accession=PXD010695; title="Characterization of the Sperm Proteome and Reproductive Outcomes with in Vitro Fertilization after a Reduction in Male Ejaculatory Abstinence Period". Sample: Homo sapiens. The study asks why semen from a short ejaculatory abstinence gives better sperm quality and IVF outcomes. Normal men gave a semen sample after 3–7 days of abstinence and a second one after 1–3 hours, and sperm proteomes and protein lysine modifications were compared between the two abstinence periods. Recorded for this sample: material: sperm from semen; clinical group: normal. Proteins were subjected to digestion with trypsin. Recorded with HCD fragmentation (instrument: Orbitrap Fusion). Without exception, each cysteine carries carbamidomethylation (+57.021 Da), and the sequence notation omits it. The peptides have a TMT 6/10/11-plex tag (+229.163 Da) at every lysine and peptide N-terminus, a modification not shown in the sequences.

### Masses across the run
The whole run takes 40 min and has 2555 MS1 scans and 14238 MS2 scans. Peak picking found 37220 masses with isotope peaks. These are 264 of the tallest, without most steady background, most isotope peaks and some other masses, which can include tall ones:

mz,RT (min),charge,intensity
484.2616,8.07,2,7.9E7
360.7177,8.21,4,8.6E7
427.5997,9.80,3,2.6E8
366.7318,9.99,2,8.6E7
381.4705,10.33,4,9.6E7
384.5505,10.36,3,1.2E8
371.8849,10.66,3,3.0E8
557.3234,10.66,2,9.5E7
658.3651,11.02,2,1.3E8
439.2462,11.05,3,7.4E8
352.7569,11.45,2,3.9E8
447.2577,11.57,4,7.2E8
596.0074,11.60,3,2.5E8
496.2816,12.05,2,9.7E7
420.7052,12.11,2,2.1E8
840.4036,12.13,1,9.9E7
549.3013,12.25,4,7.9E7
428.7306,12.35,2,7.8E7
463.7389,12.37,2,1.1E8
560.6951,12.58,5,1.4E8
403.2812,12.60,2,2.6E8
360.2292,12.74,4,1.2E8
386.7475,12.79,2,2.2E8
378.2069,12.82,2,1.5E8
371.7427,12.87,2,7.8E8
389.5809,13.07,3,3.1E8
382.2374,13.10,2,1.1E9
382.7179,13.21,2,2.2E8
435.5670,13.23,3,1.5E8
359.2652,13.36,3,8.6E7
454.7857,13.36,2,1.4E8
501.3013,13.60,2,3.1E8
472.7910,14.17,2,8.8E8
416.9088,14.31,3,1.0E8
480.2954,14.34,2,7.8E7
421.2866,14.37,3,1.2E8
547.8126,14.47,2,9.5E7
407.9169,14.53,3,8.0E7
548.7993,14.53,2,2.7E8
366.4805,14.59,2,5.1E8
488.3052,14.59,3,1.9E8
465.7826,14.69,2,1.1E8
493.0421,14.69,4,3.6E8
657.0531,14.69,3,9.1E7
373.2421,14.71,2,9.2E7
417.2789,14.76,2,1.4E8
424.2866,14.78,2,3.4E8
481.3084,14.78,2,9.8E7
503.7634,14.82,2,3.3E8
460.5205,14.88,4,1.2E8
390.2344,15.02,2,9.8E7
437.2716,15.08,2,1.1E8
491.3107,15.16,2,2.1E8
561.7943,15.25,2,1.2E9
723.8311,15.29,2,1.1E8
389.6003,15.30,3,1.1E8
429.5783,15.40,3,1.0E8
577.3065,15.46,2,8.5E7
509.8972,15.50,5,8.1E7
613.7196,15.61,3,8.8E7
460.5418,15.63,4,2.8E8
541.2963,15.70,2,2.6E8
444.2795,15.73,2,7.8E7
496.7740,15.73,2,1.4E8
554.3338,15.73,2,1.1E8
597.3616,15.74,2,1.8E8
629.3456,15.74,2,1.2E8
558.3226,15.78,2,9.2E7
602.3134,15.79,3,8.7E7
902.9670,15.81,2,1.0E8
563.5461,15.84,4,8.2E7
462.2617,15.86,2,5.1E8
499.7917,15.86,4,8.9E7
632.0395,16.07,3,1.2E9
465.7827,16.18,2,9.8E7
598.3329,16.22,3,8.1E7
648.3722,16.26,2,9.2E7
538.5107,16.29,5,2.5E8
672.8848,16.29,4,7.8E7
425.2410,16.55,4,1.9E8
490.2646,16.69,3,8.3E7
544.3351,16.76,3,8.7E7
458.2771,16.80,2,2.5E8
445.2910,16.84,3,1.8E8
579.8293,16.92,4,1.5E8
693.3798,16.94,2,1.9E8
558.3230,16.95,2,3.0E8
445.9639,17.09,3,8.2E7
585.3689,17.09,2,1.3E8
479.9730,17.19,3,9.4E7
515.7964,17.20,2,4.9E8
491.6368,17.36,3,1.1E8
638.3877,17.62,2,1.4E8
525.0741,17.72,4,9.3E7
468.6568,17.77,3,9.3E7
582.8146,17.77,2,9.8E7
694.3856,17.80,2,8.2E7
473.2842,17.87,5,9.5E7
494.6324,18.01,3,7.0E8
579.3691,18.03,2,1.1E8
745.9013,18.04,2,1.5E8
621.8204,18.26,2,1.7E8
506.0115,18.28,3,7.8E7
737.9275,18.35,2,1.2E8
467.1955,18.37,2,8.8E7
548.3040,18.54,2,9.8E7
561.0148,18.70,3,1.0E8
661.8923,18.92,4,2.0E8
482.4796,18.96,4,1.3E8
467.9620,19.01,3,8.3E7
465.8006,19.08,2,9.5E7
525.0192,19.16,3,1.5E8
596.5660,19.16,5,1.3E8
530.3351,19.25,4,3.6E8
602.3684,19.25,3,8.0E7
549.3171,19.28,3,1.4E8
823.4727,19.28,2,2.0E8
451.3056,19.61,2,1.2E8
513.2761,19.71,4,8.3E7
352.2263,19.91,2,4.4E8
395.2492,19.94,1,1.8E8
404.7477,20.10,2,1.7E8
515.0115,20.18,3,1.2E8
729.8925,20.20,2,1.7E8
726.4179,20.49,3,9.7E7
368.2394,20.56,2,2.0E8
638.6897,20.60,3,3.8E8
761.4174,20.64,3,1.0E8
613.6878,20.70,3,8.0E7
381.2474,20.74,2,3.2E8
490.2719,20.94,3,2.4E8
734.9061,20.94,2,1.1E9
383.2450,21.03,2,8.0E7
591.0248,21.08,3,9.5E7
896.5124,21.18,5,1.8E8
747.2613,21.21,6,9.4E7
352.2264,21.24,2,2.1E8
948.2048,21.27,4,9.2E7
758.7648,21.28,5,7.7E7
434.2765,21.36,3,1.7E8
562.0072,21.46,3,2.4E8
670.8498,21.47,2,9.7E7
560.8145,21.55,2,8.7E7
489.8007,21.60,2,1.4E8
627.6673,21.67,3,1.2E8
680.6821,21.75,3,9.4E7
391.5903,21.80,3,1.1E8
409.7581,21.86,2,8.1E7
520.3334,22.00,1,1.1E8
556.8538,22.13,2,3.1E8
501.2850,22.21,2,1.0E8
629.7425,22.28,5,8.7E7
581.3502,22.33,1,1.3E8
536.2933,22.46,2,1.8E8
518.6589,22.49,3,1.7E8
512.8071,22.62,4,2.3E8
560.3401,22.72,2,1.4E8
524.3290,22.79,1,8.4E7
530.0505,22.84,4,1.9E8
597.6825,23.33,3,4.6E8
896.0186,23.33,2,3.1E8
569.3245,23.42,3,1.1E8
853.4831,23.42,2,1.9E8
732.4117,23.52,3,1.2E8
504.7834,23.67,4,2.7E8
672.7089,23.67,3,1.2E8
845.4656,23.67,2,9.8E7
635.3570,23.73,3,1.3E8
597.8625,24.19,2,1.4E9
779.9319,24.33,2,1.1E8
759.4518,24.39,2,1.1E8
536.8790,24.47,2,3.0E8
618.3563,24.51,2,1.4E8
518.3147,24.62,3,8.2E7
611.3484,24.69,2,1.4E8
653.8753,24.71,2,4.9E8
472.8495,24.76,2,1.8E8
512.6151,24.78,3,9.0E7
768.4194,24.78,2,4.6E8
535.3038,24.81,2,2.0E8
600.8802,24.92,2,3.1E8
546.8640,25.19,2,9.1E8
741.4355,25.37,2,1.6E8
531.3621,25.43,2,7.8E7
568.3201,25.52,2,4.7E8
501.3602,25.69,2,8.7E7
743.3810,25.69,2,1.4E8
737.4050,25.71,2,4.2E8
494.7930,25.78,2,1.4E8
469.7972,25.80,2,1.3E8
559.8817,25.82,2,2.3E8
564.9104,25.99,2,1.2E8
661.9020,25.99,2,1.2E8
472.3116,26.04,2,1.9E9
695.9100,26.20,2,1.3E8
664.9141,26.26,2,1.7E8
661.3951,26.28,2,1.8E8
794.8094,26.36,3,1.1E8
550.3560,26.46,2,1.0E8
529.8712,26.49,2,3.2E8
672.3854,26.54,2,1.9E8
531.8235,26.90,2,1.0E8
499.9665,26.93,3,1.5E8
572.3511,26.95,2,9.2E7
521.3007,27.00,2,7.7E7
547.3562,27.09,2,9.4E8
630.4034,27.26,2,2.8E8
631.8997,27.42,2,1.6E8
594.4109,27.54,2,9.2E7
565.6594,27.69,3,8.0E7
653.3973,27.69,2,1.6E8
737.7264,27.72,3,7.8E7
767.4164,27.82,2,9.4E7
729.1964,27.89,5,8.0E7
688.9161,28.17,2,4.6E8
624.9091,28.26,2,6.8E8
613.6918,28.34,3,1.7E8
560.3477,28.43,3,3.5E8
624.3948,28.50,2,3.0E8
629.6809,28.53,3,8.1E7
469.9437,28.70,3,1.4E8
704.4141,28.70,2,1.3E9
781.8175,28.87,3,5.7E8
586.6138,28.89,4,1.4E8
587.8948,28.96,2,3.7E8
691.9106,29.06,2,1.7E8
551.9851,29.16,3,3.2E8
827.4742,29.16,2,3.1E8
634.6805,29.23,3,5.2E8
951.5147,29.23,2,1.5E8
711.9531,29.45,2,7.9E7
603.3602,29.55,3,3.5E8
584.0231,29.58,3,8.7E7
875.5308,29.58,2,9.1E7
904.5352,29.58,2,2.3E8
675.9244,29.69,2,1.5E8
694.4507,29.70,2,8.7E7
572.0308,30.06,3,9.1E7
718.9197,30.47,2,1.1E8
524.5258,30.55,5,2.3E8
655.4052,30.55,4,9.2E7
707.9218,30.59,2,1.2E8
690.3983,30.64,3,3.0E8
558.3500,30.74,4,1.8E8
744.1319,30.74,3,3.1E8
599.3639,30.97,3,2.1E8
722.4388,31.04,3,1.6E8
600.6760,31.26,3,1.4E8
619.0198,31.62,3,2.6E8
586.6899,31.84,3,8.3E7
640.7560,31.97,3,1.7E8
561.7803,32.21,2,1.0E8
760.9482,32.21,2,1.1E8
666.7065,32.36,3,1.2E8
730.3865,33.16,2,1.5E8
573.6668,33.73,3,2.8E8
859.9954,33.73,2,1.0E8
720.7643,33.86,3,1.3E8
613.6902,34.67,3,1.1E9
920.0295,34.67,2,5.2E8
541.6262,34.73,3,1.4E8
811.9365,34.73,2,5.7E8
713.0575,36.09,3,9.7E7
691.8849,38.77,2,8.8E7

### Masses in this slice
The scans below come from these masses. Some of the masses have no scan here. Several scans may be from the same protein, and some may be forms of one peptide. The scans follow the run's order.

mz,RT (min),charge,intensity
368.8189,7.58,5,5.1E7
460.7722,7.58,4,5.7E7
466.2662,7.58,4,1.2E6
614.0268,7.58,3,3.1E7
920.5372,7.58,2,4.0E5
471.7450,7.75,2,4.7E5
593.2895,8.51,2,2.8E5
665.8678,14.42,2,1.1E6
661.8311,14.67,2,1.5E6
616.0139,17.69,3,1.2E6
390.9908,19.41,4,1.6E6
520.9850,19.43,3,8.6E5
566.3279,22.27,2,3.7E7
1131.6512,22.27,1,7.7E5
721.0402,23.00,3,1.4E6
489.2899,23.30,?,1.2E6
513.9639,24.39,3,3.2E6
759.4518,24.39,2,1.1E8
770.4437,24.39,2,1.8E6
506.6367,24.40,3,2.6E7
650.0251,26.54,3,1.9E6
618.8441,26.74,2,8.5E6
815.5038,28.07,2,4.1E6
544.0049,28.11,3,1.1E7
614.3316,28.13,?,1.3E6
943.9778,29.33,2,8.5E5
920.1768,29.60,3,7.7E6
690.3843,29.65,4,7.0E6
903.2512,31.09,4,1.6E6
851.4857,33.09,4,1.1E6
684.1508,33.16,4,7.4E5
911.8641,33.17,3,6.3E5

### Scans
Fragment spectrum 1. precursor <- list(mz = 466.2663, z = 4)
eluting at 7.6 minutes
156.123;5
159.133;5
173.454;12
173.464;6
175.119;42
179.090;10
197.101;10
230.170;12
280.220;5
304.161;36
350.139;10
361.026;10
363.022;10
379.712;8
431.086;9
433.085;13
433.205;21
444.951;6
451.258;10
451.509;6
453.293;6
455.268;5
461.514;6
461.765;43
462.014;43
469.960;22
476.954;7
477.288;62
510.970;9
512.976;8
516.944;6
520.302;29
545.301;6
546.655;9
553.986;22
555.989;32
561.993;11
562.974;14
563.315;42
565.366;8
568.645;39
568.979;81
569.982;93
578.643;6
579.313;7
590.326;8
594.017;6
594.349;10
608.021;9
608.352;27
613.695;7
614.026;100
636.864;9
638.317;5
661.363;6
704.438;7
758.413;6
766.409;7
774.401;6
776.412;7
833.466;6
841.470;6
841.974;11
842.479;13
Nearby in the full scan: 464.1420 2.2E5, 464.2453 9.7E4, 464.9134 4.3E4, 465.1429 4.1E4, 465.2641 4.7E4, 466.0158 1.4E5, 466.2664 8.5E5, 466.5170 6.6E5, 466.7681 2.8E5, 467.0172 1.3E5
Match: no reliable match

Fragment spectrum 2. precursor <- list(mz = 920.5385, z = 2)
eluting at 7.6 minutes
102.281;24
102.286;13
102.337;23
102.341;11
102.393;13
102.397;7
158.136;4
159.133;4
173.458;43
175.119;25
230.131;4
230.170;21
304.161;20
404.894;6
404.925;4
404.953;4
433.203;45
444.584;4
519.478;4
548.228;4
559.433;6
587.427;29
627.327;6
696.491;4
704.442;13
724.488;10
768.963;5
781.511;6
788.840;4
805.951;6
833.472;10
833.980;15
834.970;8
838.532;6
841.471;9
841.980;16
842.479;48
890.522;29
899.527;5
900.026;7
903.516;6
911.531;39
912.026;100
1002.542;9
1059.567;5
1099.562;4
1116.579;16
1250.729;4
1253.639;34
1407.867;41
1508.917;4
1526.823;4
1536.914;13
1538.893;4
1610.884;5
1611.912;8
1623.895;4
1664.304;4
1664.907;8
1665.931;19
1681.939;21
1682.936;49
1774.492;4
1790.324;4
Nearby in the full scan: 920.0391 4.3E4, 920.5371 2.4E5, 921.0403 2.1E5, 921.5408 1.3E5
Match: KHGGPKDEER, 99%
Source protein: Superoxide dismutase [Cu-Zn] (SOD1, P00441)
Labelled peaks: y1 (175.119), y2 (304.161), y3 (433.203), y4 (548.228), y6 (1002.542), y7 (1059.567), y8 (1116.579), y9 (1253.639), y9 2+ (627.327), b1 (587.427), b2 (724.488), b3 (781.511), b4 (838.532), b7 (1407.867), b7 2+ (704.442), b8 (1536.914), b8 2+ (768.963), b9 (1665.931), b9 2+ (833.472), y8-NH3 (1099.562), a1 (559.433), a2 (696.491), a8 (1508.917), p-H2O 2+ (911.531), p-NH3 2+ (912.026), intact tag (230.170), b9 2+ M+1 (833.980)

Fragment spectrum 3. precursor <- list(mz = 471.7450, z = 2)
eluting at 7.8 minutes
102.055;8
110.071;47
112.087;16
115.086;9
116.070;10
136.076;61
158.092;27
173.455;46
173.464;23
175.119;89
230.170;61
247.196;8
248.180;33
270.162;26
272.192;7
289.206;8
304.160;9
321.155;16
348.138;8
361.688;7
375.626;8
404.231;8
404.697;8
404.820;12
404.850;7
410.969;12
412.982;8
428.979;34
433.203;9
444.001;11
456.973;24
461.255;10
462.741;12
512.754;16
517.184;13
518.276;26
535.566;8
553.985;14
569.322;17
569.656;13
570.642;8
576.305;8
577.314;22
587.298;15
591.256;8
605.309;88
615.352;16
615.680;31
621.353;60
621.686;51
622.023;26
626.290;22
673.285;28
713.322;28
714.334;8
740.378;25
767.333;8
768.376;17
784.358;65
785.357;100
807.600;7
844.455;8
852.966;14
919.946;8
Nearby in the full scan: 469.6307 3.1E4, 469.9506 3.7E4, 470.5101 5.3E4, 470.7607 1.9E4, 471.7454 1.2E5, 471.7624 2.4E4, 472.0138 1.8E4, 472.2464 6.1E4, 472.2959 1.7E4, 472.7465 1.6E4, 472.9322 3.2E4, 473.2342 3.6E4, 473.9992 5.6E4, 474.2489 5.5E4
Match: SSGGSYR, 85%
Source protein: Cold-inducible RNA-binding protein (CIRBP, Q14011)
Labelled peaks: y1 (175.119), y6 (626.290), b2 (404.231), b3 (461.255), b4 (518.276), b5 (605.309), b6 (768.376), y1-NH3 (158.092), y2-NH3 (321.155), b5-H2O (587.298), a1 (289.206), a5 (577.314), a6 (740.378), p-H2O 2+ (462.741), imm R-NH3 (112.087), imm Y (136.076), intact tag (230.170)

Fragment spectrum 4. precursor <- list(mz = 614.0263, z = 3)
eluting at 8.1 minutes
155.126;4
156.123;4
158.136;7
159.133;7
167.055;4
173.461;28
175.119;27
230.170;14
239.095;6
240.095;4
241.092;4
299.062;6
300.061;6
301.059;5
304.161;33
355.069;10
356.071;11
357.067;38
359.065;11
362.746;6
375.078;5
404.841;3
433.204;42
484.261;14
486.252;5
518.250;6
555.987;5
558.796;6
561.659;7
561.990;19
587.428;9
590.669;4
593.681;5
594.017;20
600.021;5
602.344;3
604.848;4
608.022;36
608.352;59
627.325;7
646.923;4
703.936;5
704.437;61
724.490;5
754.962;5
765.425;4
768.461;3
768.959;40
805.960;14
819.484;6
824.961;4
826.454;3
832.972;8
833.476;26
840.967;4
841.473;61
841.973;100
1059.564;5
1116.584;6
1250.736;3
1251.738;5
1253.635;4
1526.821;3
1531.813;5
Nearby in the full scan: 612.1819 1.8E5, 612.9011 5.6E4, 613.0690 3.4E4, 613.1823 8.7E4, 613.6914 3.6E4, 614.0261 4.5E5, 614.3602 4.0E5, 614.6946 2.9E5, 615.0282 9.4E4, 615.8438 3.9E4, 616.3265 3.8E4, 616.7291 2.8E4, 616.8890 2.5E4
Same neutral mass as scan 2, at another charge and at about the same time. Recurring here: that scan's b9 2+, y1, y2, y3, y7, y8, y9 and y9 2+.
Match: KHGGPKDEER, 99%
Source protein: Superoxide dismutase [Cu-Zn] (SOD1, P00441)
Labelled peaks: y1 (175.119), y2 (304.161), y3 (433.204), y7 (1059.564), y8 (1116.584), y8 2+ (558.796), y9 (1253.635), y9 2+ (627.325), b1 (587.428), b2 (724.490), b2 2+ (362.746), b6 2+ (646.923), b7 2+ (704.437), b8 2+ (768.959), b9 2+ (833.476), b9-NH3 2+ (824.961), p-H2O 3+ (608.022), p-NH3 3+ (608.352), intact tag (230.170)

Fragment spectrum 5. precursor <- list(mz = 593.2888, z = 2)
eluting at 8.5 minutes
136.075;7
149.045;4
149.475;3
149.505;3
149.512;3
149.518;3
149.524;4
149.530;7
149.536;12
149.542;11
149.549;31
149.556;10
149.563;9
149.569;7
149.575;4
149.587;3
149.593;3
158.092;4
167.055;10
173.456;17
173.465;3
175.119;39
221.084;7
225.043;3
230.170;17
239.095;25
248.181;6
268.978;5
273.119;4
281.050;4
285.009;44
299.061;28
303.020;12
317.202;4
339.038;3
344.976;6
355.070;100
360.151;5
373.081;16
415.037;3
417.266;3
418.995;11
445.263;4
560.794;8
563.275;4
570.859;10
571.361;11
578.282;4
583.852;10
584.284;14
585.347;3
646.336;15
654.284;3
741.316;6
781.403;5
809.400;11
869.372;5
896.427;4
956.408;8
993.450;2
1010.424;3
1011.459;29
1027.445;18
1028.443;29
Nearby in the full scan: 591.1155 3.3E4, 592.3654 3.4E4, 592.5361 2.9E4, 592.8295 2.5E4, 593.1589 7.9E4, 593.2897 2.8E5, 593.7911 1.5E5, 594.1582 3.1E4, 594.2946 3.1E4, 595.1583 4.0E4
Match: SQSGGYSDR, 99%
Source protein: Cold-inducible RNA-binding protein (CIRBP, Q14011)
Labelled peaks: y1 (175.119), y6 (654.284), y7 (741.316), y8 (869.372), b1 (317.202), b2 (445.263), b5 (646.336), b6 (809.400), b7 (896.427), b8 (1011.459), y1-NH3 (158.092), y2-NH3 (273.119), y3-NH3 (360.151), b8-H2O (993.450), a2 (417.266), a6 (781.403), p-H2O 2+ (584.284), imm Y (136.075), intact tag (230.170)

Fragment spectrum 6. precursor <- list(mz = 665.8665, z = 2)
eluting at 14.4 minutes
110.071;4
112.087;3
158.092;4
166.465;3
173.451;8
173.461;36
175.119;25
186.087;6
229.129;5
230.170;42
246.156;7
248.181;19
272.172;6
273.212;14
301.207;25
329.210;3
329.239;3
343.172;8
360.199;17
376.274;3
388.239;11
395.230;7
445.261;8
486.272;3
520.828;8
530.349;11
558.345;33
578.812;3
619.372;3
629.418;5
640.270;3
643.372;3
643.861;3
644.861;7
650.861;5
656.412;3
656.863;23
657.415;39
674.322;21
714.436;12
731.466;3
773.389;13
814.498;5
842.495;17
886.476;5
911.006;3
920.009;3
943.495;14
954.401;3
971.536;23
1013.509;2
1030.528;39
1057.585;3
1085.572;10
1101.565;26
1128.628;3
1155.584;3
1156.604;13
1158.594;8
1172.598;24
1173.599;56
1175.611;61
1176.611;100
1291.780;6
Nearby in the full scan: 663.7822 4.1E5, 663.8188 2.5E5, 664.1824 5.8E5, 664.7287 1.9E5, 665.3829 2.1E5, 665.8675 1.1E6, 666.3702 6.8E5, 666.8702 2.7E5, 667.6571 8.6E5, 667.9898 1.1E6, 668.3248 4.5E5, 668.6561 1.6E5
Match: ASGLVGQENAR, 99%
Source protein: RuvB-like 1 (RUVBL1, Q9Y265)
Labelled peaks: y1 (175.119), y2 (246.156), y3 (360.199), y6 (674.322), y7 (773.389), y8 (886.476), y9 (943.495), y10 (1030.528), b1 (301.207), b2 (388.239), b3 (445.261), b4 (558.345), b5 (657.415), b6 (714.436), b7 (842.495), b8 (971.536), b9 (1085.572), y1-NH3 (158.092), y2-NH3 (229.129), y3-NH3 (343.172), y10-NH3 (1013.509), a1 (273.212), a4 (530.349), a5 (629.418), a7 (814.498), a9 (1057.585), p-H2O 2+ (656.863), internal-GQ (186.087), imm R-NH3 (112.087), intact tag (230.170)

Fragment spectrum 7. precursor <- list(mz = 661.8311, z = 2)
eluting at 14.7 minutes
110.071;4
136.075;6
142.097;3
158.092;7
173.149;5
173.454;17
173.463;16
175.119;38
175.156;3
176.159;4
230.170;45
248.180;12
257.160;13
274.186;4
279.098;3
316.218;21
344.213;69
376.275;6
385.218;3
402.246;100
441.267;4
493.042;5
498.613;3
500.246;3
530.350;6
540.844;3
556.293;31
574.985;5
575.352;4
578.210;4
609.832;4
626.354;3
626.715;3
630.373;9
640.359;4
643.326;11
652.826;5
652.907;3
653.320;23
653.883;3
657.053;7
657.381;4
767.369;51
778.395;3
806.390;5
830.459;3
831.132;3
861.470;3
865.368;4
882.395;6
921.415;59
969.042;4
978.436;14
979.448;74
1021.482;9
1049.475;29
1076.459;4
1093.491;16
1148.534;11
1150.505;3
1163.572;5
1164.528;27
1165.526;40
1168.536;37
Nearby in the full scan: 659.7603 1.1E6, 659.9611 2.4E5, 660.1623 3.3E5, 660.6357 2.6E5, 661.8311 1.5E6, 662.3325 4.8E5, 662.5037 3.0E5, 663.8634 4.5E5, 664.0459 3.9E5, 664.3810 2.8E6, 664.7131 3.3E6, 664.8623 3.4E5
Match: NPDSYN[Deamidated]GAVR, 99%
Source protein: NudC domain-containing protein 3 (NUDCD3, Q8IVD9)
Labelled peaks: y1 (175.119), y2 (274.186), y4 (402.246), y7 (767.369), y8 (882.395), y9 (979.448), b1 (344.213), b2 (441.267), b3 (556.293), b4 (643.326), b5 (806.390), b6 (921.415), b7 (978.436), b8 (1049.475), b9 (1148.534), y1-NH3 (158.092), y2-NH3 (257.160), y4-NH3 (385.218), y5-NH3 (500.246), y8-NH3 (865.368), a1 (316.218), a5 (778.395), a8 (1021.482), p-H2O 2+ (652.826), p-NH3 2+ (653.320), internal-YN[Deamidated] (279.098), internal-PDSYN[Deamidated] (578.210), imm Y (136.075), intact tag (230.170)

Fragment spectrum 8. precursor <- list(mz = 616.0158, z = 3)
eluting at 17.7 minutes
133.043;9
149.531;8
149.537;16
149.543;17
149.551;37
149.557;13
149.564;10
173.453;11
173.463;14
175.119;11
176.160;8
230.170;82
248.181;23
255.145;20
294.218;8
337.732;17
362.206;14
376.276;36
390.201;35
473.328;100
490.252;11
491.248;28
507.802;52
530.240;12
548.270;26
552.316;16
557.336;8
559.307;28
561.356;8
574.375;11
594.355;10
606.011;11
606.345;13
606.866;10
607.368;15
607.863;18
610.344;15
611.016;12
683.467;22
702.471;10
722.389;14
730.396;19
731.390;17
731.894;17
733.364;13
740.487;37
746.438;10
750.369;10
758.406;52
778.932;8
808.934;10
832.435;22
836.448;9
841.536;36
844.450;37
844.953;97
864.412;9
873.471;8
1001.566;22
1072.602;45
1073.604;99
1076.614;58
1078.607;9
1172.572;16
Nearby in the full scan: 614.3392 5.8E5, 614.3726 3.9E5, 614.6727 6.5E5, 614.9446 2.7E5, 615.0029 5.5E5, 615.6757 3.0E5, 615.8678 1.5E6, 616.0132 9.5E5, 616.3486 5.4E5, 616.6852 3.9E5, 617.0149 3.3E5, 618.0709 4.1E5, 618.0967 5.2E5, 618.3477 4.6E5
Match: KSPGADVTCSLPR, 99%
Source protein: Autophagy-related protein 2 homolog B (ATG2B, Q96BY7)
Labelled peaks: y1 (175.119), y6 (733.364), y7 (832.435), y11 (1172.572), b1 2+ (294.218), b2 2+ (337.732), b6 2+ (507.802), b7 2+ (557.336), b8 2+ (607.863), b10 2+ (731.390), y2-NH3 (255.145), b10-H2O 2+ (722.389), b11-H2O 2+ (778.932), p-NH3 3+ (610.344), imm C(cam) (133.043), intact tag (230.170), b10 2+ M+1 (731.894)
Likely co-fragmented peptide: CTGPLPK/2 at m/z 615.87, with y1 (376.276), y2 (473.328), b2 (491.248), b3 (548.270), y4 (683.467), y5 (740.487), b5 (758.406), y6 (841.536)

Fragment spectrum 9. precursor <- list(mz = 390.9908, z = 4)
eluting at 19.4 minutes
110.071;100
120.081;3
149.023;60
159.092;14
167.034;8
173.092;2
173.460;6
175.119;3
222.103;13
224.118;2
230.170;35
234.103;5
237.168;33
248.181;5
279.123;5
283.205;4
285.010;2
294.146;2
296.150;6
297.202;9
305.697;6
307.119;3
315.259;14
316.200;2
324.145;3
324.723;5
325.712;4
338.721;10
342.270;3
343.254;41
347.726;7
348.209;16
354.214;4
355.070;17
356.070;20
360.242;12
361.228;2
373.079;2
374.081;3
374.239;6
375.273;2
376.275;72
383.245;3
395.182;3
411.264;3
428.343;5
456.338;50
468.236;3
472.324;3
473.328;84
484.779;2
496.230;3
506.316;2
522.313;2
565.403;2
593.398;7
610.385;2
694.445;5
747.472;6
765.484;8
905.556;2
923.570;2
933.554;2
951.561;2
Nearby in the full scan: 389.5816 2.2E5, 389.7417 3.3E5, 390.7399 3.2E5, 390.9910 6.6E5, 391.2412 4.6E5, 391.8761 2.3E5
Match: ILHTAWHPK, 99%
Source protein: Serine/threonine-protein phosphatase 2A 55 kDa regulatory subunit B alpha isoform (PPP2R2A, P63151)
Labelled peaks: y1 (376.275), y2 (473.328), y2 2+ (237.168), y3 (610.385), y3 2+ (305.697), y6 2+ (484.779), b1 (343.254), b2 (456.338), b3 (593.398), b3 2+ (297.202), b4 (694.445), b4 2+ (347.726), b5 (765.484), b5 2+ (383.245), b6 (951.561), b4-H2O 2+ (338.721), b5-H2O (747.472), b5-H2O 2+ (374.239), b6-H2O (933.554), a1 (315.259), a2 (428.343), a3 (565.403), a6 (923.570), internal-TA (173.092), internal-WH-CO (296.150), internal-WH (324.145), internal-AWH (395.182), internal-HTAW (496.230), imm H (110.071), imm W (159.092), intact tag (230.170)

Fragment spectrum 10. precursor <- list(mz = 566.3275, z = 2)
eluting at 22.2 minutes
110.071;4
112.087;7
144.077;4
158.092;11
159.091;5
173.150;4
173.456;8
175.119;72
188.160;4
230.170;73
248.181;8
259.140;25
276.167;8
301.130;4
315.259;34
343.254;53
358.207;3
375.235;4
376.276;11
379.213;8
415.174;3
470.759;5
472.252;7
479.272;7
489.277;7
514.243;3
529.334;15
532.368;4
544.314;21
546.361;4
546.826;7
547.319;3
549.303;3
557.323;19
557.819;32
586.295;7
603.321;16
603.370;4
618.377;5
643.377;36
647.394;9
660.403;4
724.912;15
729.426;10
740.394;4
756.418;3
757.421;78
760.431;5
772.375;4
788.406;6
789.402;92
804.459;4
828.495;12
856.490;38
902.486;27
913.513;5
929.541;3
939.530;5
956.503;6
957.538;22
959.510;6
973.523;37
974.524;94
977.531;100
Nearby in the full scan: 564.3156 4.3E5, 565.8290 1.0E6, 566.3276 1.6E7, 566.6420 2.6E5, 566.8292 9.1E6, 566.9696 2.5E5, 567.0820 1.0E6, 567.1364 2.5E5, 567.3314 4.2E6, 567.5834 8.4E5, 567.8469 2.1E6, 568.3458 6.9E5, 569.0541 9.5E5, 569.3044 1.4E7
Match: IWNNVTR, 99%
Source protein: Valine--tRNA ligase (VARS1, P26640)
Labelled peaks: y1 (175.119), y2 (276.167), y3 (375.235), y4 (489.277), y5 (603.321), y6 (789.402), b1 (343.254), b2 (529.334), b3 (643.377), b4 (757.421), b5 (856.490), b6 (957.538), y1-NH3 (158.092), y2-NH3 (259.140), y3-NH3 (358.207), y4-NH3 (472.252), y5-NH3 (586.295), y6-NH3 (772.375), b4-NH3 (740.394), b6-H2O (939.530), a1 (315.259), a4 (729.426), a5 (828.495), a6 (929.541), p-H2O 2+ (557.323), p-NH3 2+ (557.819), internal-WN (301.130), internal-WNN (415.174), internal-WNNV (514.243), imm R-NH3 (112.087), imm W (159.091), intact tag (230.170)

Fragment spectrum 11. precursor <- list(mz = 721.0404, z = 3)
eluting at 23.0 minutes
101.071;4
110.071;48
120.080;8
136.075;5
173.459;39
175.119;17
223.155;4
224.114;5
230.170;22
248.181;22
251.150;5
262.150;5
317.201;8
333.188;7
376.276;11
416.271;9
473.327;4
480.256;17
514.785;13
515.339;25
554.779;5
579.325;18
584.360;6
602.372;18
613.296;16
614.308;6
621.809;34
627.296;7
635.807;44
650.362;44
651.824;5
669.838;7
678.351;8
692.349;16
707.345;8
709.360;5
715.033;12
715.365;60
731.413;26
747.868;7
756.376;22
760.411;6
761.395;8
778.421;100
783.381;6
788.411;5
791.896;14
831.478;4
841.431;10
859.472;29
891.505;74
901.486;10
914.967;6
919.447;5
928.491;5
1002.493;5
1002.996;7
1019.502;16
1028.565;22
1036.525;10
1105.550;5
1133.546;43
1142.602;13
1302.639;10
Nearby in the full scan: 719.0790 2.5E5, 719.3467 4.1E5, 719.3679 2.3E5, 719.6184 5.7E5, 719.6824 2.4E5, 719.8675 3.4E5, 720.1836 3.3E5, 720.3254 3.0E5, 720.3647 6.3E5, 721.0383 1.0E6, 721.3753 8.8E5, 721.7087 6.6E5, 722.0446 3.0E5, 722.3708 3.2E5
Match: SVVSEQCNHLQAVFASR, 99%
Source protein: Glypican-4 (GPC4, O75487)
Labelled peaks: y1 (175.119), y2 (262.150), y3 (333.188), y4 (480.256), y5 (579.325), y6 (650.362), y7 (778.421), y8 (891.505), y9 (1028.565), y9 2+ (514.785), y10 (1142.602), y11 (1302.639), y11 2+ (651.824), b1 (317.201), b2 (416.271), b3 (515.339), b4 (602.372), b5 (731.413), b6 (859.472), b7 (1019.502), b8 (1133.546), b9 2+ (635.807), b10 2+ (692.349), b11 2+ (756.376), b12 2+ (791.896), b13 2+ (841.431), b14 2+ (914.967), y7-H2O (760.411), y7-NH3 (761.395), y12-NH3 2+ (707.345), b4-H2O (584.360), b9-NH3 2+ (627.296), b11-NH3 2+ (747.868), b12-NH3 2+ (783.381), a6 (831.478), a8 (1105.550), p-H2O 3+ (715.033), p-NH3 3+ (715.365), internal-HL-CO (223.155), internal-HL (251.150), imm Q (101.071), imm H (110.071), imm F (120.080), intact tag (230.170)

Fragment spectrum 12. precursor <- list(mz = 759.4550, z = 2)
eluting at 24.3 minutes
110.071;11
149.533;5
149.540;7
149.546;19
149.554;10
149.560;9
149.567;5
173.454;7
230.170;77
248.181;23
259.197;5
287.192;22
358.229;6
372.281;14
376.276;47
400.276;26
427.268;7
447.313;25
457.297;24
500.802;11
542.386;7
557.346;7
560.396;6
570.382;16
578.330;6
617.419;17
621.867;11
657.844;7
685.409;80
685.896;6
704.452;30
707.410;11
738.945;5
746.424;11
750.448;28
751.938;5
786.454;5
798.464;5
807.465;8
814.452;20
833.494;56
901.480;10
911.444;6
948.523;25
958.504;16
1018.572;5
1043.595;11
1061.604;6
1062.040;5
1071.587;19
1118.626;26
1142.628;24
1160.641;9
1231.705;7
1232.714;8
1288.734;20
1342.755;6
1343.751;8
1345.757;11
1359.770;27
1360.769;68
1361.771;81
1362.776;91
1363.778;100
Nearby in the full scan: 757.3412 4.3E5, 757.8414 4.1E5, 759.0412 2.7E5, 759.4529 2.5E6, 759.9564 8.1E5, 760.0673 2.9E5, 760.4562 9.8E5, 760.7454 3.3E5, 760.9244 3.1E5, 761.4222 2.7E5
Match: GLGLDESGLAK, 99%
Source protein: RuvB-like 1 (RUVBL1, Q9Y265)
Labelled peaks: y1 (376.276), y2 (447.313), y3 (560.396), y4 (617.419), y5 (704.452), y6 (833.494), y7 (948.523), y8 (1061.604), y9 (1118.626), y10 (1231.705), b1 (287.192), b2 (400.276), b3 (457.297), b4 (570.382), b5 (685.409), b6 (814.452), b7 (901.480), b8 (958.504), b9 (1071.587), b10 (1142.628), y3-H2O (542.386), y8-H2O (1043.595), a1 (259.197), a2 (372.281), a6 (786.454), p-H2O 2+ (750.448), intact tag (230.170), y10 M+1 (1232.714)

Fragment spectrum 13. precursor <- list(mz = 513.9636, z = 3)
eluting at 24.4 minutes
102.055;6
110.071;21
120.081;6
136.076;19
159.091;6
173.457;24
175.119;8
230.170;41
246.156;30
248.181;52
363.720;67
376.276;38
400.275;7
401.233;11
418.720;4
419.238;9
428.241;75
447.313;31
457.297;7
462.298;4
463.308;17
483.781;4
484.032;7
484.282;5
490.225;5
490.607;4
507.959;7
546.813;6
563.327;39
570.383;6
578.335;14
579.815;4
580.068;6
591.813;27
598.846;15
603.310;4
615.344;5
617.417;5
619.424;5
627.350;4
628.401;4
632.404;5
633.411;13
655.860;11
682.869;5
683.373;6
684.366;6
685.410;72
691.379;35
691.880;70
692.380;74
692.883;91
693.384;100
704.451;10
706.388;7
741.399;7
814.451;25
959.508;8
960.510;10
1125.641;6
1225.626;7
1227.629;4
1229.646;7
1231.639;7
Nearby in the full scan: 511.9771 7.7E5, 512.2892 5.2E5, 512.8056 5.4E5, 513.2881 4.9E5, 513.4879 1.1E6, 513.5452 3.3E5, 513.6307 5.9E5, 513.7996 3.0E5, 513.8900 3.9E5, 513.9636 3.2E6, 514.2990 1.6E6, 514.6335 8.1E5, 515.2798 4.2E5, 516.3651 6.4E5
Compared with scan 12, this peptide measures about 21.97 Da heavier. Shared peaks include that scan's b2, b3, b4, b5, y1, y2, y4 and y5.
Match: GLGLDESGLAK plus a sodium ion in place of a proton (+21.982 Da), site not determined, 90%
Source protein: RuvB-like 1 (RUVBL1, Q9Y265)
Labelled peaks: y1 (376.276), y2 (447.313), y4 (617.417), y5 (704.451), y6 2+ (428.241), y10 2+ (627.350), b2 (400.275), b3 (457.297), b4 (570.383), b5 (685.410), y6-H2O 2+ (419.238), p-H2O 3+ (507.959), intact tag (230.170)

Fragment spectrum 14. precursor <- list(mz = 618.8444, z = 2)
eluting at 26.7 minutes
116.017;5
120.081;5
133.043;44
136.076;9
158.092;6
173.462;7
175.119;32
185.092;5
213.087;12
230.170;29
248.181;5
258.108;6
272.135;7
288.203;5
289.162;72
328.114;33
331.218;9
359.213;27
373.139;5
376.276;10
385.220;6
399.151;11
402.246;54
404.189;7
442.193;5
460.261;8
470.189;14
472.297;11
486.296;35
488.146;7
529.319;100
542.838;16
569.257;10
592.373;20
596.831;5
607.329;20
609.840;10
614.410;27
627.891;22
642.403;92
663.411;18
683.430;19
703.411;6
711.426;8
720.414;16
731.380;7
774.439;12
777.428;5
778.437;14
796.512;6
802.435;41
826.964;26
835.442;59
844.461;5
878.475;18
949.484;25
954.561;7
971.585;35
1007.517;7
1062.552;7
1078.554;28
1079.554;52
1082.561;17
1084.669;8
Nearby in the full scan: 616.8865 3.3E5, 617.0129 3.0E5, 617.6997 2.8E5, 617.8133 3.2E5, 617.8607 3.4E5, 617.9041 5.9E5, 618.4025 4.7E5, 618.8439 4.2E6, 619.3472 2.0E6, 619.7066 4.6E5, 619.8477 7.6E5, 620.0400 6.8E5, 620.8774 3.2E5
Match: ETFLDNLR, 99%
Source protein: Anoctamin-7 (ANO7, Q6IWH7)
Labelled peaks: y1 (175.119), y2 (288.203), y3 (402.246), y6 (777.428), y7 (878.475), b1 (359.213), b2 (460.261), b3 (607.329), b4 (720.414), b5 (835.442), b6 (949.484), y1-NH3 (158.092), y3-NH3 (385.220), a1 (331.218), p-H2O 2+ (609.840), imm F (120.081), intact tag (230.170)

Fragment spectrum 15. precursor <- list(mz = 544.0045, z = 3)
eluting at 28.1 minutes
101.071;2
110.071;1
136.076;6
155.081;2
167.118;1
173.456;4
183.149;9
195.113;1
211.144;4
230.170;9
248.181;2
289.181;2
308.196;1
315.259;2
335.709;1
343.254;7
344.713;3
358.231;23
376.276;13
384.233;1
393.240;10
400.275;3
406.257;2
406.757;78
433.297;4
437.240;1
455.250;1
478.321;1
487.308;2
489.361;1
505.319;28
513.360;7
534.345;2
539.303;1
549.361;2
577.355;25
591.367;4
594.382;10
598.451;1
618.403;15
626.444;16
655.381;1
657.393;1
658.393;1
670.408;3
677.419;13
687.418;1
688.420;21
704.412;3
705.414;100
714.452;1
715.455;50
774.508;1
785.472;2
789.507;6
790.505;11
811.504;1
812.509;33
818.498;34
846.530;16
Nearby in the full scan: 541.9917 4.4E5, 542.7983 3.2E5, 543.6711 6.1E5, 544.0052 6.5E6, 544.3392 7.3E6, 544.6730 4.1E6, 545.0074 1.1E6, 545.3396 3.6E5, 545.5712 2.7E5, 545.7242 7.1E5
Match: LYAQIPPIEK, 99%
Source protein: Dynein axonemal light chain 1 (DNAL1, Q4LDG9)
Labelled peaks: y1 (376.276), y2 (505.319), y3 (618.403), y4 (715.455), y4 2+ (358.231), y5 (812.509), y5 2+ (406.757), b1 (343.254), b3 (577.355), b4 (705.414), b5 (818.498), y2-H2O (487.308), a1 (315.259), a2 (478.321), a3 (549.361), a4 (677.419), a5 (790.505), internal-PP-CO (167.118), internal-IP-CO (183.149), internal-PP (195.113), internal-IP (211.144), internal-IPP (308.196), internal-PPIE (437.240), imm Q (101.071), imm Y (136.076), intact tag (230.170)

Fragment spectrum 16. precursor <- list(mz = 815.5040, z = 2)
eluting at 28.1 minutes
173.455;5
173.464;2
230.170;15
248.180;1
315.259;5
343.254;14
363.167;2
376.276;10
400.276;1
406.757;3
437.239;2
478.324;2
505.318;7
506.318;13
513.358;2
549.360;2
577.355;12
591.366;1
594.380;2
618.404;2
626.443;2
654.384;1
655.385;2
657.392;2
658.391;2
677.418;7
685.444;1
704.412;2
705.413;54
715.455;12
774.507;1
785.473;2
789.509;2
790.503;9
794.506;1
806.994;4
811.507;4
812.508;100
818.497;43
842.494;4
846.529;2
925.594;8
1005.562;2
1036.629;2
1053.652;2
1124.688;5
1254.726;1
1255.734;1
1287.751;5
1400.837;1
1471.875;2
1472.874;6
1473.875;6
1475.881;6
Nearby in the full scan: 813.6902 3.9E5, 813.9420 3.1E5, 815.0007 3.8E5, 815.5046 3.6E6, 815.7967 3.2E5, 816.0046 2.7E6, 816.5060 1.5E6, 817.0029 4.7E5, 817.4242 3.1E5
The same neutral mass as scan 15, in a different charge state and at about the same time. Recurring here: that scan's b4, b5, y1, y2, y3, y4, y5 and y5 2+.
Match: LYAQIPPIEK, 99%
Source protein: Dynein axonemal light chain 1 (DNAL1, Q4LDG9)
Labelled peaks: y1 (376.276), y2 (505.318), y3 (618.404), y4 (715.455), y5 (812.508), y5 2+ (406.757), y6 (925.594), y7 (1053.652), y8 (1124.688), y9 (1287.751), b1 (343.254), b2 (506.318), b3 (577.355), b4 (705.413), b5 (818.497), b9 (1254.726), y7-NH3 (1036.629), a1 (315.259), a2 (478.324), a3 (549.360), a4 (677.418), a5 (790.503), p-NH3 2+ (806.994), internal-YAQ (363.167), internal-PPIE (437.239), intact tag (230.170), b9 M+1 (1255.734)

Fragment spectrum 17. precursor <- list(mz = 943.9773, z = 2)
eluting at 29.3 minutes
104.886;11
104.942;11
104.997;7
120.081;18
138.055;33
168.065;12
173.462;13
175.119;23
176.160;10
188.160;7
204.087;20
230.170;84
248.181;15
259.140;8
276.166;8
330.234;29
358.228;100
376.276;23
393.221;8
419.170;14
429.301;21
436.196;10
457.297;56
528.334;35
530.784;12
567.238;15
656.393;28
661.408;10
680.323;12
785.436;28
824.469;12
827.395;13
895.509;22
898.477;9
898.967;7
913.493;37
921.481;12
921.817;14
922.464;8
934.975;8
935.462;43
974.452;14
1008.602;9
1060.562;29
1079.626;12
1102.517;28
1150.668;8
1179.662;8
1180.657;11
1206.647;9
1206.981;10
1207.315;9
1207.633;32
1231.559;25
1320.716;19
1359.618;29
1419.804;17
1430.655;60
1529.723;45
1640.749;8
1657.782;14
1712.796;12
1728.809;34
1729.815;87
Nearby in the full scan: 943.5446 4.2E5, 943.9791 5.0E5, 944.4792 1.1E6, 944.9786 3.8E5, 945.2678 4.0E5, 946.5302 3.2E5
Match: QVAQEQFFLMCTR, 99%
Source protein: Ubiquitin carboxyl-terminal hydrolase 9X (USP9X, Q93008)
Labelled peaks: y1 (175.119), y2 (276.166), y3 (436.196), y4 (567.238), y5 (680.323), y6 (827.395), y7 (974.452), y8 (1102.517), y9 (1231.559), y10 (1359.618), y11 (1430.655), y12 (1529.723), b1 (358.228), b2 (457.297), b3 (528.334), b4 (656.393), b5 (785.436), b6 (913.493), b7 (1060.562), b8 (1207.633), b9 (1320.716), y2-NH3 (259.140), y3-NH3 (419.170), a1 (330.234), a2 (429.301), p-H2O 2+ (934.975), p-NH3 2+ (935.462), imm F (120.081), intact tag (230.170)

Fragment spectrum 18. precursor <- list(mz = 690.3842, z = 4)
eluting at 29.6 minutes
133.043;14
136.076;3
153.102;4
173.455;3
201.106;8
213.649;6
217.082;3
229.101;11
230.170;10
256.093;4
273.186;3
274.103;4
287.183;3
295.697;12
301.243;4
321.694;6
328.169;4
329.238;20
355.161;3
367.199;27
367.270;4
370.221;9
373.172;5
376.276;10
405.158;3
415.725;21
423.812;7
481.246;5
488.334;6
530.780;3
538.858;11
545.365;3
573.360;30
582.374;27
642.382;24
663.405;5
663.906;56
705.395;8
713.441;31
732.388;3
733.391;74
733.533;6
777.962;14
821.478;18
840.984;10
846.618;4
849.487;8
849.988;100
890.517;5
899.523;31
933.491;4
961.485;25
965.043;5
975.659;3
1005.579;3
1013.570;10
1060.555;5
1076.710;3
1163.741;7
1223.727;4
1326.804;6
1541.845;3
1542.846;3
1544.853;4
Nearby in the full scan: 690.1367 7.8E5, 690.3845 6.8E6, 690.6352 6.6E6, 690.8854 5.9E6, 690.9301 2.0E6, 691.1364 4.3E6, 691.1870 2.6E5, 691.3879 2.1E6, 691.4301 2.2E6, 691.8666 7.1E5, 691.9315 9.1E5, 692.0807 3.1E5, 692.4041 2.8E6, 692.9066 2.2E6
Match: VPFCPMVGSEVYSTEIKK, 99%
Source protein: RuvB-like 1 (RUVBL1, Q9Y265)
Labelled peaks: y1 (376.276), y2 (733.533), y2 2+ (367.270), y3 (846.618), y3 2+ (423.812), y4 (975.659), y4 2+ (488.334), y5 (1076.710), y5 2+ (538.858), y6 (1163.741), y6 2+ (582.374), y7 (1326.804), y7 2+ (663.906), y8 2+ (713.441), y9 2+ (777.962), y10 2+ (821.478), y11 2+ (849.988), y12 2+ (899.523), y13 2+ (965.043), y14 2+ (1013.570), b1 (329.238), b3 (573.360), b4 (733.391), b6 (961.485), b7 (1060.555), y11-H2O 2+ (840.984), y12-H2O 2+ (890.517), a1 (301.243), a3 (545.365), a4 (705.395), a6 (933.491), internal-PM-CO (201.106), internal-SE (217.082), internal-PM (229.101), internal-GSE-H2O (256.093), internal-GSE (274.103), internal-PMV (328.169), internal-VGSE (373.172), internal-PFC (405.158), imm C(cam) (133.043), imm Y (136.076), intact tag (230.170)

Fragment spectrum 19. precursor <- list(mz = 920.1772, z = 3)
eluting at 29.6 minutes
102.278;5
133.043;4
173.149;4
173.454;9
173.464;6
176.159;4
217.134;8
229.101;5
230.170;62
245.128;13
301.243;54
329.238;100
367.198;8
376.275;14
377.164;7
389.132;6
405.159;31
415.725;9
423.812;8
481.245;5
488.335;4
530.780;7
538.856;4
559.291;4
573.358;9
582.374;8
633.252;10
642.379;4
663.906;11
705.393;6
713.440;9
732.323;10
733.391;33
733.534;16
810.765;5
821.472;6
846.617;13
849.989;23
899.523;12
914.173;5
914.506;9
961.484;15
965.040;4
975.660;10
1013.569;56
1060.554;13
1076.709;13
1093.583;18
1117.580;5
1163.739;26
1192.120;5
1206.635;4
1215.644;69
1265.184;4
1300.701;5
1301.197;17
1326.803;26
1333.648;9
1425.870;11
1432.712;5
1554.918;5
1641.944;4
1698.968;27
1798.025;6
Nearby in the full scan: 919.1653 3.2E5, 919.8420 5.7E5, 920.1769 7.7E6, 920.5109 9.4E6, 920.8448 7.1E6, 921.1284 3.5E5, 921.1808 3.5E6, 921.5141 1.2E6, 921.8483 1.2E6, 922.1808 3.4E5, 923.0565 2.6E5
Same neutral mass as scan 18, in a different charge state and at about the same time. Recurring here: scan 18's y7, y7 2+, y8 2+, y10 2+, y11 2+, y12 2+, y13 2+ and y14 2+.
Match: VPFCPMVGSEVYSTEIKK, 99%
Source protein: RuvB-like 1 (RUVBL1, Q9Y265)
Labelled peaks: y1 (376.275), y2 (733.534), y3 (846.617), y3 2+ (423.812), y4 (975.660), y4 2+ (488.335), y5 (1076.709), y5 2+ (538.856), y6 (1163.739), y6 2+ (582.374), y7 (1326.803), y7 2+ (663.906), y8 (1425.870), y8 2+ (713.440), y9 (1554.918), y10 (1641.944), y10 2+ (821.472), y11 (1698.968), y11 2+ (849.989), y12 (1798.025), y12 2+ (899.523), y13 2+ (965.040), y14 2+ (1013.569), y15 2+ (1093.583), y17 2+ (1215.644), y17 3+ (810.765), b1 (329.238), b3 (573.358), b4 (733.391), b6 (961.484), b7 (1060.554), b8 (1117.580), b10 (1333.648), b11 (1432.712), b17 2+ (1192.120), y17-H2O 2+ (1206.635), a1 (301.243), a4 (705.393), p-H2O 3+ (914.173), p-NH3 3+ (914.506), internal-PF-CO (217.134), internal-PM (229.101), internal-PF (245.128), internal-CPM (389.132), internal-PFC (405.159), internal-PFCPM (633.252), internal-PFCPMV (732.323), imm C(cam) (133.043), intact tag (230.170)

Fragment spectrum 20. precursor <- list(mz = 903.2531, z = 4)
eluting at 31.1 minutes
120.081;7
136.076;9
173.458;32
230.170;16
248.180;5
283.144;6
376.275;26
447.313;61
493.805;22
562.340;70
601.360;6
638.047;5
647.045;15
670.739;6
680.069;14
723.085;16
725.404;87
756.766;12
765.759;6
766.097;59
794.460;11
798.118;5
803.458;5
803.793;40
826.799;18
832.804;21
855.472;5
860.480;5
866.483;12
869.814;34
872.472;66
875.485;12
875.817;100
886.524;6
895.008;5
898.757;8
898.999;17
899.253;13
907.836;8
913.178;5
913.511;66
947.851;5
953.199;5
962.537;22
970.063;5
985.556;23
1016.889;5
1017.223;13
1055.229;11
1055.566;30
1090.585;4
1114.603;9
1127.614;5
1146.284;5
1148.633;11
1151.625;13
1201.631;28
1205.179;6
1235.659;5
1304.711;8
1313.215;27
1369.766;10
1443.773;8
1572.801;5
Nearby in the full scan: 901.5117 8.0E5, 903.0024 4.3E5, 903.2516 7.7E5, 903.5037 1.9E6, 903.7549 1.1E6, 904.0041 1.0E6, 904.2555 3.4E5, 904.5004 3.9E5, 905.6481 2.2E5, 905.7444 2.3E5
Match: INGKDSIEKEHVEEISELFYDAK, 99%
Source protein: RuvB-like 1 (RUVBL1, Q9Y265)
Labelled peaks: y1 (376.275), y2 (447.313), y3 (562.340), y4 (725.404), y5 (872.472), y6 (985.556), y7 (1114.603), y8 (1201.631), y11 (1572.801), b5 2+ (493.805), b10 3+ (601.360), b11 2+ (970.063), b11 3+ (647.045), b12 3+ (680.069), b13 3+ (723.085), b14 2+ (1148.633), b14 3+ (766.097), b15 2+ (1205.179), b15 3+ (803.793), b16 3+ (832.804), b17 2+ (1313.215), b17 3+ (875.817), b18 2+ (1369.766), b18 3+ (913.511), b19 3+ (962.537), b20 3+ (1016.889), b21 3+ (1055.229), b17-NH3 2+ (1304.711), p-H2O 4+ (898.757), p-NH3 4+ (898.999), imm F (120.081), imm Y (136.076), intact tag (230.170), p-NH3 4+ M+1 (899.253), b20 3+ M+1 (1017.223), b21 3+ M+1 (1055.566)

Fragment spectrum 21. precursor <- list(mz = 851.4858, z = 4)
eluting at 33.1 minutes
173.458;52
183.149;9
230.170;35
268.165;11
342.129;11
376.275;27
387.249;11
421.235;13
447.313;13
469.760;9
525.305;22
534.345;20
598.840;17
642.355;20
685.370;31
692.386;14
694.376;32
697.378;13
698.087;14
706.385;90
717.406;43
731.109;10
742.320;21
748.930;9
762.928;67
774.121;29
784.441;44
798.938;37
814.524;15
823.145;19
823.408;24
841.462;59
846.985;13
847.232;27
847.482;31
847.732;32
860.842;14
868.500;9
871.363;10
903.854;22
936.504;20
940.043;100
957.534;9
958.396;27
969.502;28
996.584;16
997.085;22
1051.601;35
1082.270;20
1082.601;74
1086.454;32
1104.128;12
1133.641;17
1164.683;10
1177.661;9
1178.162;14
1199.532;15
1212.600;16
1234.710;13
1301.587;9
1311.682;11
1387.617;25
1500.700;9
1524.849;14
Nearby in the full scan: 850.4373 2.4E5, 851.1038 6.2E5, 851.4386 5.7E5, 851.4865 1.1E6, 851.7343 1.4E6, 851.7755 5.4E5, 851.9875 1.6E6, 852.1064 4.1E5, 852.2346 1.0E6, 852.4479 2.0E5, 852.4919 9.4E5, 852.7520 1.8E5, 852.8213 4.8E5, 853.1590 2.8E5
Match: GKEFEFSQLPLKVEFLECSAK, 99%
Source protein: Signal recognition particle receptor subunit beta (SRPRB, Q9Y5M8)
Labelled peaks: y1 (376.275), y2 (447.313), y3 (534.345), y4 (694.376), y6 (936.504), y9 (1311.682), y12 2+ (940.043), y13 2+ (996.584), y15 2+ (1104.128), y16 2+ (1177.661), b3 2+ (387.249), b5 2+ (525.305), b6 2+ (598.840), b7 2+ (642.355), b8 2+ (706.385), b9 (1524.849), b9 2+ (762.928), b12 3+ (698.087), b13 3+ (731.109), b14 3+ (774.121), b15 3+ (823.145), b16 3+ (860.842), b17 3+ (903.854), y14-H2O 2+ (1051.601), b8-H2O 2+ (697.378), p-H2O 4+ (846.985), p-NH3 4+ (847.232), intact tag (230.170), p-NH3 4+ M+1 (847.482), p-NH3 4+ M+2 (847.732), y13 2+ M+1 (997.085), y16 2+ M+1 (1178.162)
Likely co-fragmented peptide: TEGPAVGPLISTLQSEGYMSER/3 at m/z 851.10, with b5 (685.370), y6 (742.320), b6 (784.441), b7 (841.462), y7 (871.363), y8 (958.396), y9 (1086.454), b10 (1164.683), y10 (1199.532), y12 (1387.617), y13 (1500.700)

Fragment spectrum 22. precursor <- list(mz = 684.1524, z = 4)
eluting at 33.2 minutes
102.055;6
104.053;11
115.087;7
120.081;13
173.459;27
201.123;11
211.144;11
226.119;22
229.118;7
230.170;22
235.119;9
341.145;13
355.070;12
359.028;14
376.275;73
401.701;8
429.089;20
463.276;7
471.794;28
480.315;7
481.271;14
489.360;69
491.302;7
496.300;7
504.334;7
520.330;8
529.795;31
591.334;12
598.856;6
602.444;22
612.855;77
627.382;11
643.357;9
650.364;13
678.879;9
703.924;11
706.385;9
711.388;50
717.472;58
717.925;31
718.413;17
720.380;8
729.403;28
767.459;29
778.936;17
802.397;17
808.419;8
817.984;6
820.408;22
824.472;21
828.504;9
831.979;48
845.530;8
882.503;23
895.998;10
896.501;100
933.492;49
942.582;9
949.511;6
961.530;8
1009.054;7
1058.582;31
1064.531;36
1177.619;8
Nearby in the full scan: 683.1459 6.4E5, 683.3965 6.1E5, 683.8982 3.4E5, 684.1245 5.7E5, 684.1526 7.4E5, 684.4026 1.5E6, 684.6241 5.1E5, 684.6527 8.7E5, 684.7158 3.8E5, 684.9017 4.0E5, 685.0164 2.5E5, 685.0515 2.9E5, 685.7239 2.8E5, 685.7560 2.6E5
Match: VFDEFKPLVEEPQN[Deamidated]LIK, 90%
Source protein: Albumin (ALB, P02768)
Labelled peaks: y1 (376.275), y2 (489.360), y3 (602.444), y4 (717.472), y5 (845.530), y6 (942.582), y6 2+ (471.794), b3 (591.334), b4 (720.380), b6 2+ (612.855), b8 2+ (717.925), b9 2+ (767.459), b10 2+ (831.979), b11 2+ (896.501), b13 2+ (1009.054), y5-NH3 (828.504), internal-VE-CO (201.123), internal-PL (211.144), internal-PQ (226.119), internal-VE (229.118), internal-PQN[Deamidated] (341.145), imm E (102.055), imm F (120.081), intact tag (230.170)

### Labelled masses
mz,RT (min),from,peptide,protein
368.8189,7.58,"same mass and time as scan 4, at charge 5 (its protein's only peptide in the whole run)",KHGGPKDEER,SOD1 (rests on one peptide)
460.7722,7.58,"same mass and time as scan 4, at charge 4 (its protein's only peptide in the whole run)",KHGGPKDEER,SOD1 (rests on one peptide)
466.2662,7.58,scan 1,unlabelled,-
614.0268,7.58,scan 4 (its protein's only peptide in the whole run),KHGGPKDEER,SOD1 (rests on one peptide)
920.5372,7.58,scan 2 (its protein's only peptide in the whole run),KHGGPKDEER,SOD1 (rests on one peptide)
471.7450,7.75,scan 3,SSGGSYR,CIRBP
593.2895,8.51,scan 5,SQSGGYSDR,CIRBP
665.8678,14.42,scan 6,ASGLVGQENAR,RUVBL1
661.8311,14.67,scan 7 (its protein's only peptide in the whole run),NPDSYN[Deamidated]GAVR,NUDCD3 (rests on one peptide)
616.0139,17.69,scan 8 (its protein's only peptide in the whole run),KSPGADVTCSLPR,ATG2B (rests on one peptide)
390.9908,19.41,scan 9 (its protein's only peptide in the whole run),ILHTAWHPK,PPP2R2A (rests on one peptide)
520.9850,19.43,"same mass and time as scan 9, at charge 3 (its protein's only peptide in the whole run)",ILHTAWHPK,PPP2R2A (rests on one peptide)
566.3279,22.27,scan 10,IWNNVTR,VARS1
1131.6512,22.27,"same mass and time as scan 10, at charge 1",IWNNVTR,VARS1
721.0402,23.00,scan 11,SVVSEQCNHLQAVFASR,GPC4
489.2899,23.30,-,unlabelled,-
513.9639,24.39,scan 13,GLGLDESGLAK + a sodium ion in place of a proton (+21.982 Da) (site open),RUVBL1
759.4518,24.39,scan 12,GLGLDESGLAK,RUVBL1
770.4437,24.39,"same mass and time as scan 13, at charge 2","GLGLDESGLAK and a sodium ion in place of a proton (+21.982 Da), position not fixed by the fragments",RUVBL1
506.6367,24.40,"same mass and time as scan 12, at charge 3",GLGLDESGLAK,RUVBL1
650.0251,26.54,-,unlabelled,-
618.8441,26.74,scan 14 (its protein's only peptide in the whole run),ETFLDNLR,ANO7 (rests on one peptide)
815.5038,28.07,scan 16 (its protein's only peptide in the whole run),LYAQIPPIEK,DNAL1 (rests on one peptide)
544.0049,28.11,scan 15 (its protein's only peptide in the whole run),LYAQIPPIEK,DNAL1 (rests on one peptide)
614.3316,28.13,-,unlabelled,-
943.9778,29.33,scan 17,QVAQEQFFLMCTR,USP9X
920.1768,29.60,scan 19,VPFCPMVGSEVYSTEIKK,RUVBL1
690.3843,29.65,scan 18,VPFCPMVGSEVYSTEIKK,RUVBL1
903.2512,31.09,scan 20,INGKDSIEKEHVEEISELFYDAK,RUVBL1
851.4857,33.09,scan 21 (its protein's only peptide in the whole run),GKEFEFSQLPLKVEFLECSAK,SRPRB (rests on one peptide)
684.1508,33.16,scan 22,VFDEFKPLVEEPQN[Deamidated]LIK,ALB
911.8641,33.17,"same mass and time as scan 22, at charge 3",VFDEFKPLVEEPQN[Deamidated]LIK,ALB

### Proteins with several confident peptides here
- Scans 3 and 5: 2 peptides of Cold-inducible RNA-binding protein (CIRBP, Q14011). These scans cover residues 146-161 of its 172 residues.
- Scans 6, 12, 13, 18, 19 and 20: 4 peptides of RuvB-like 1 (RUVBL1, Q9Y265). These scans cover residues 23-33, 36-46, 91-108 and 419-441 of its 456 residues.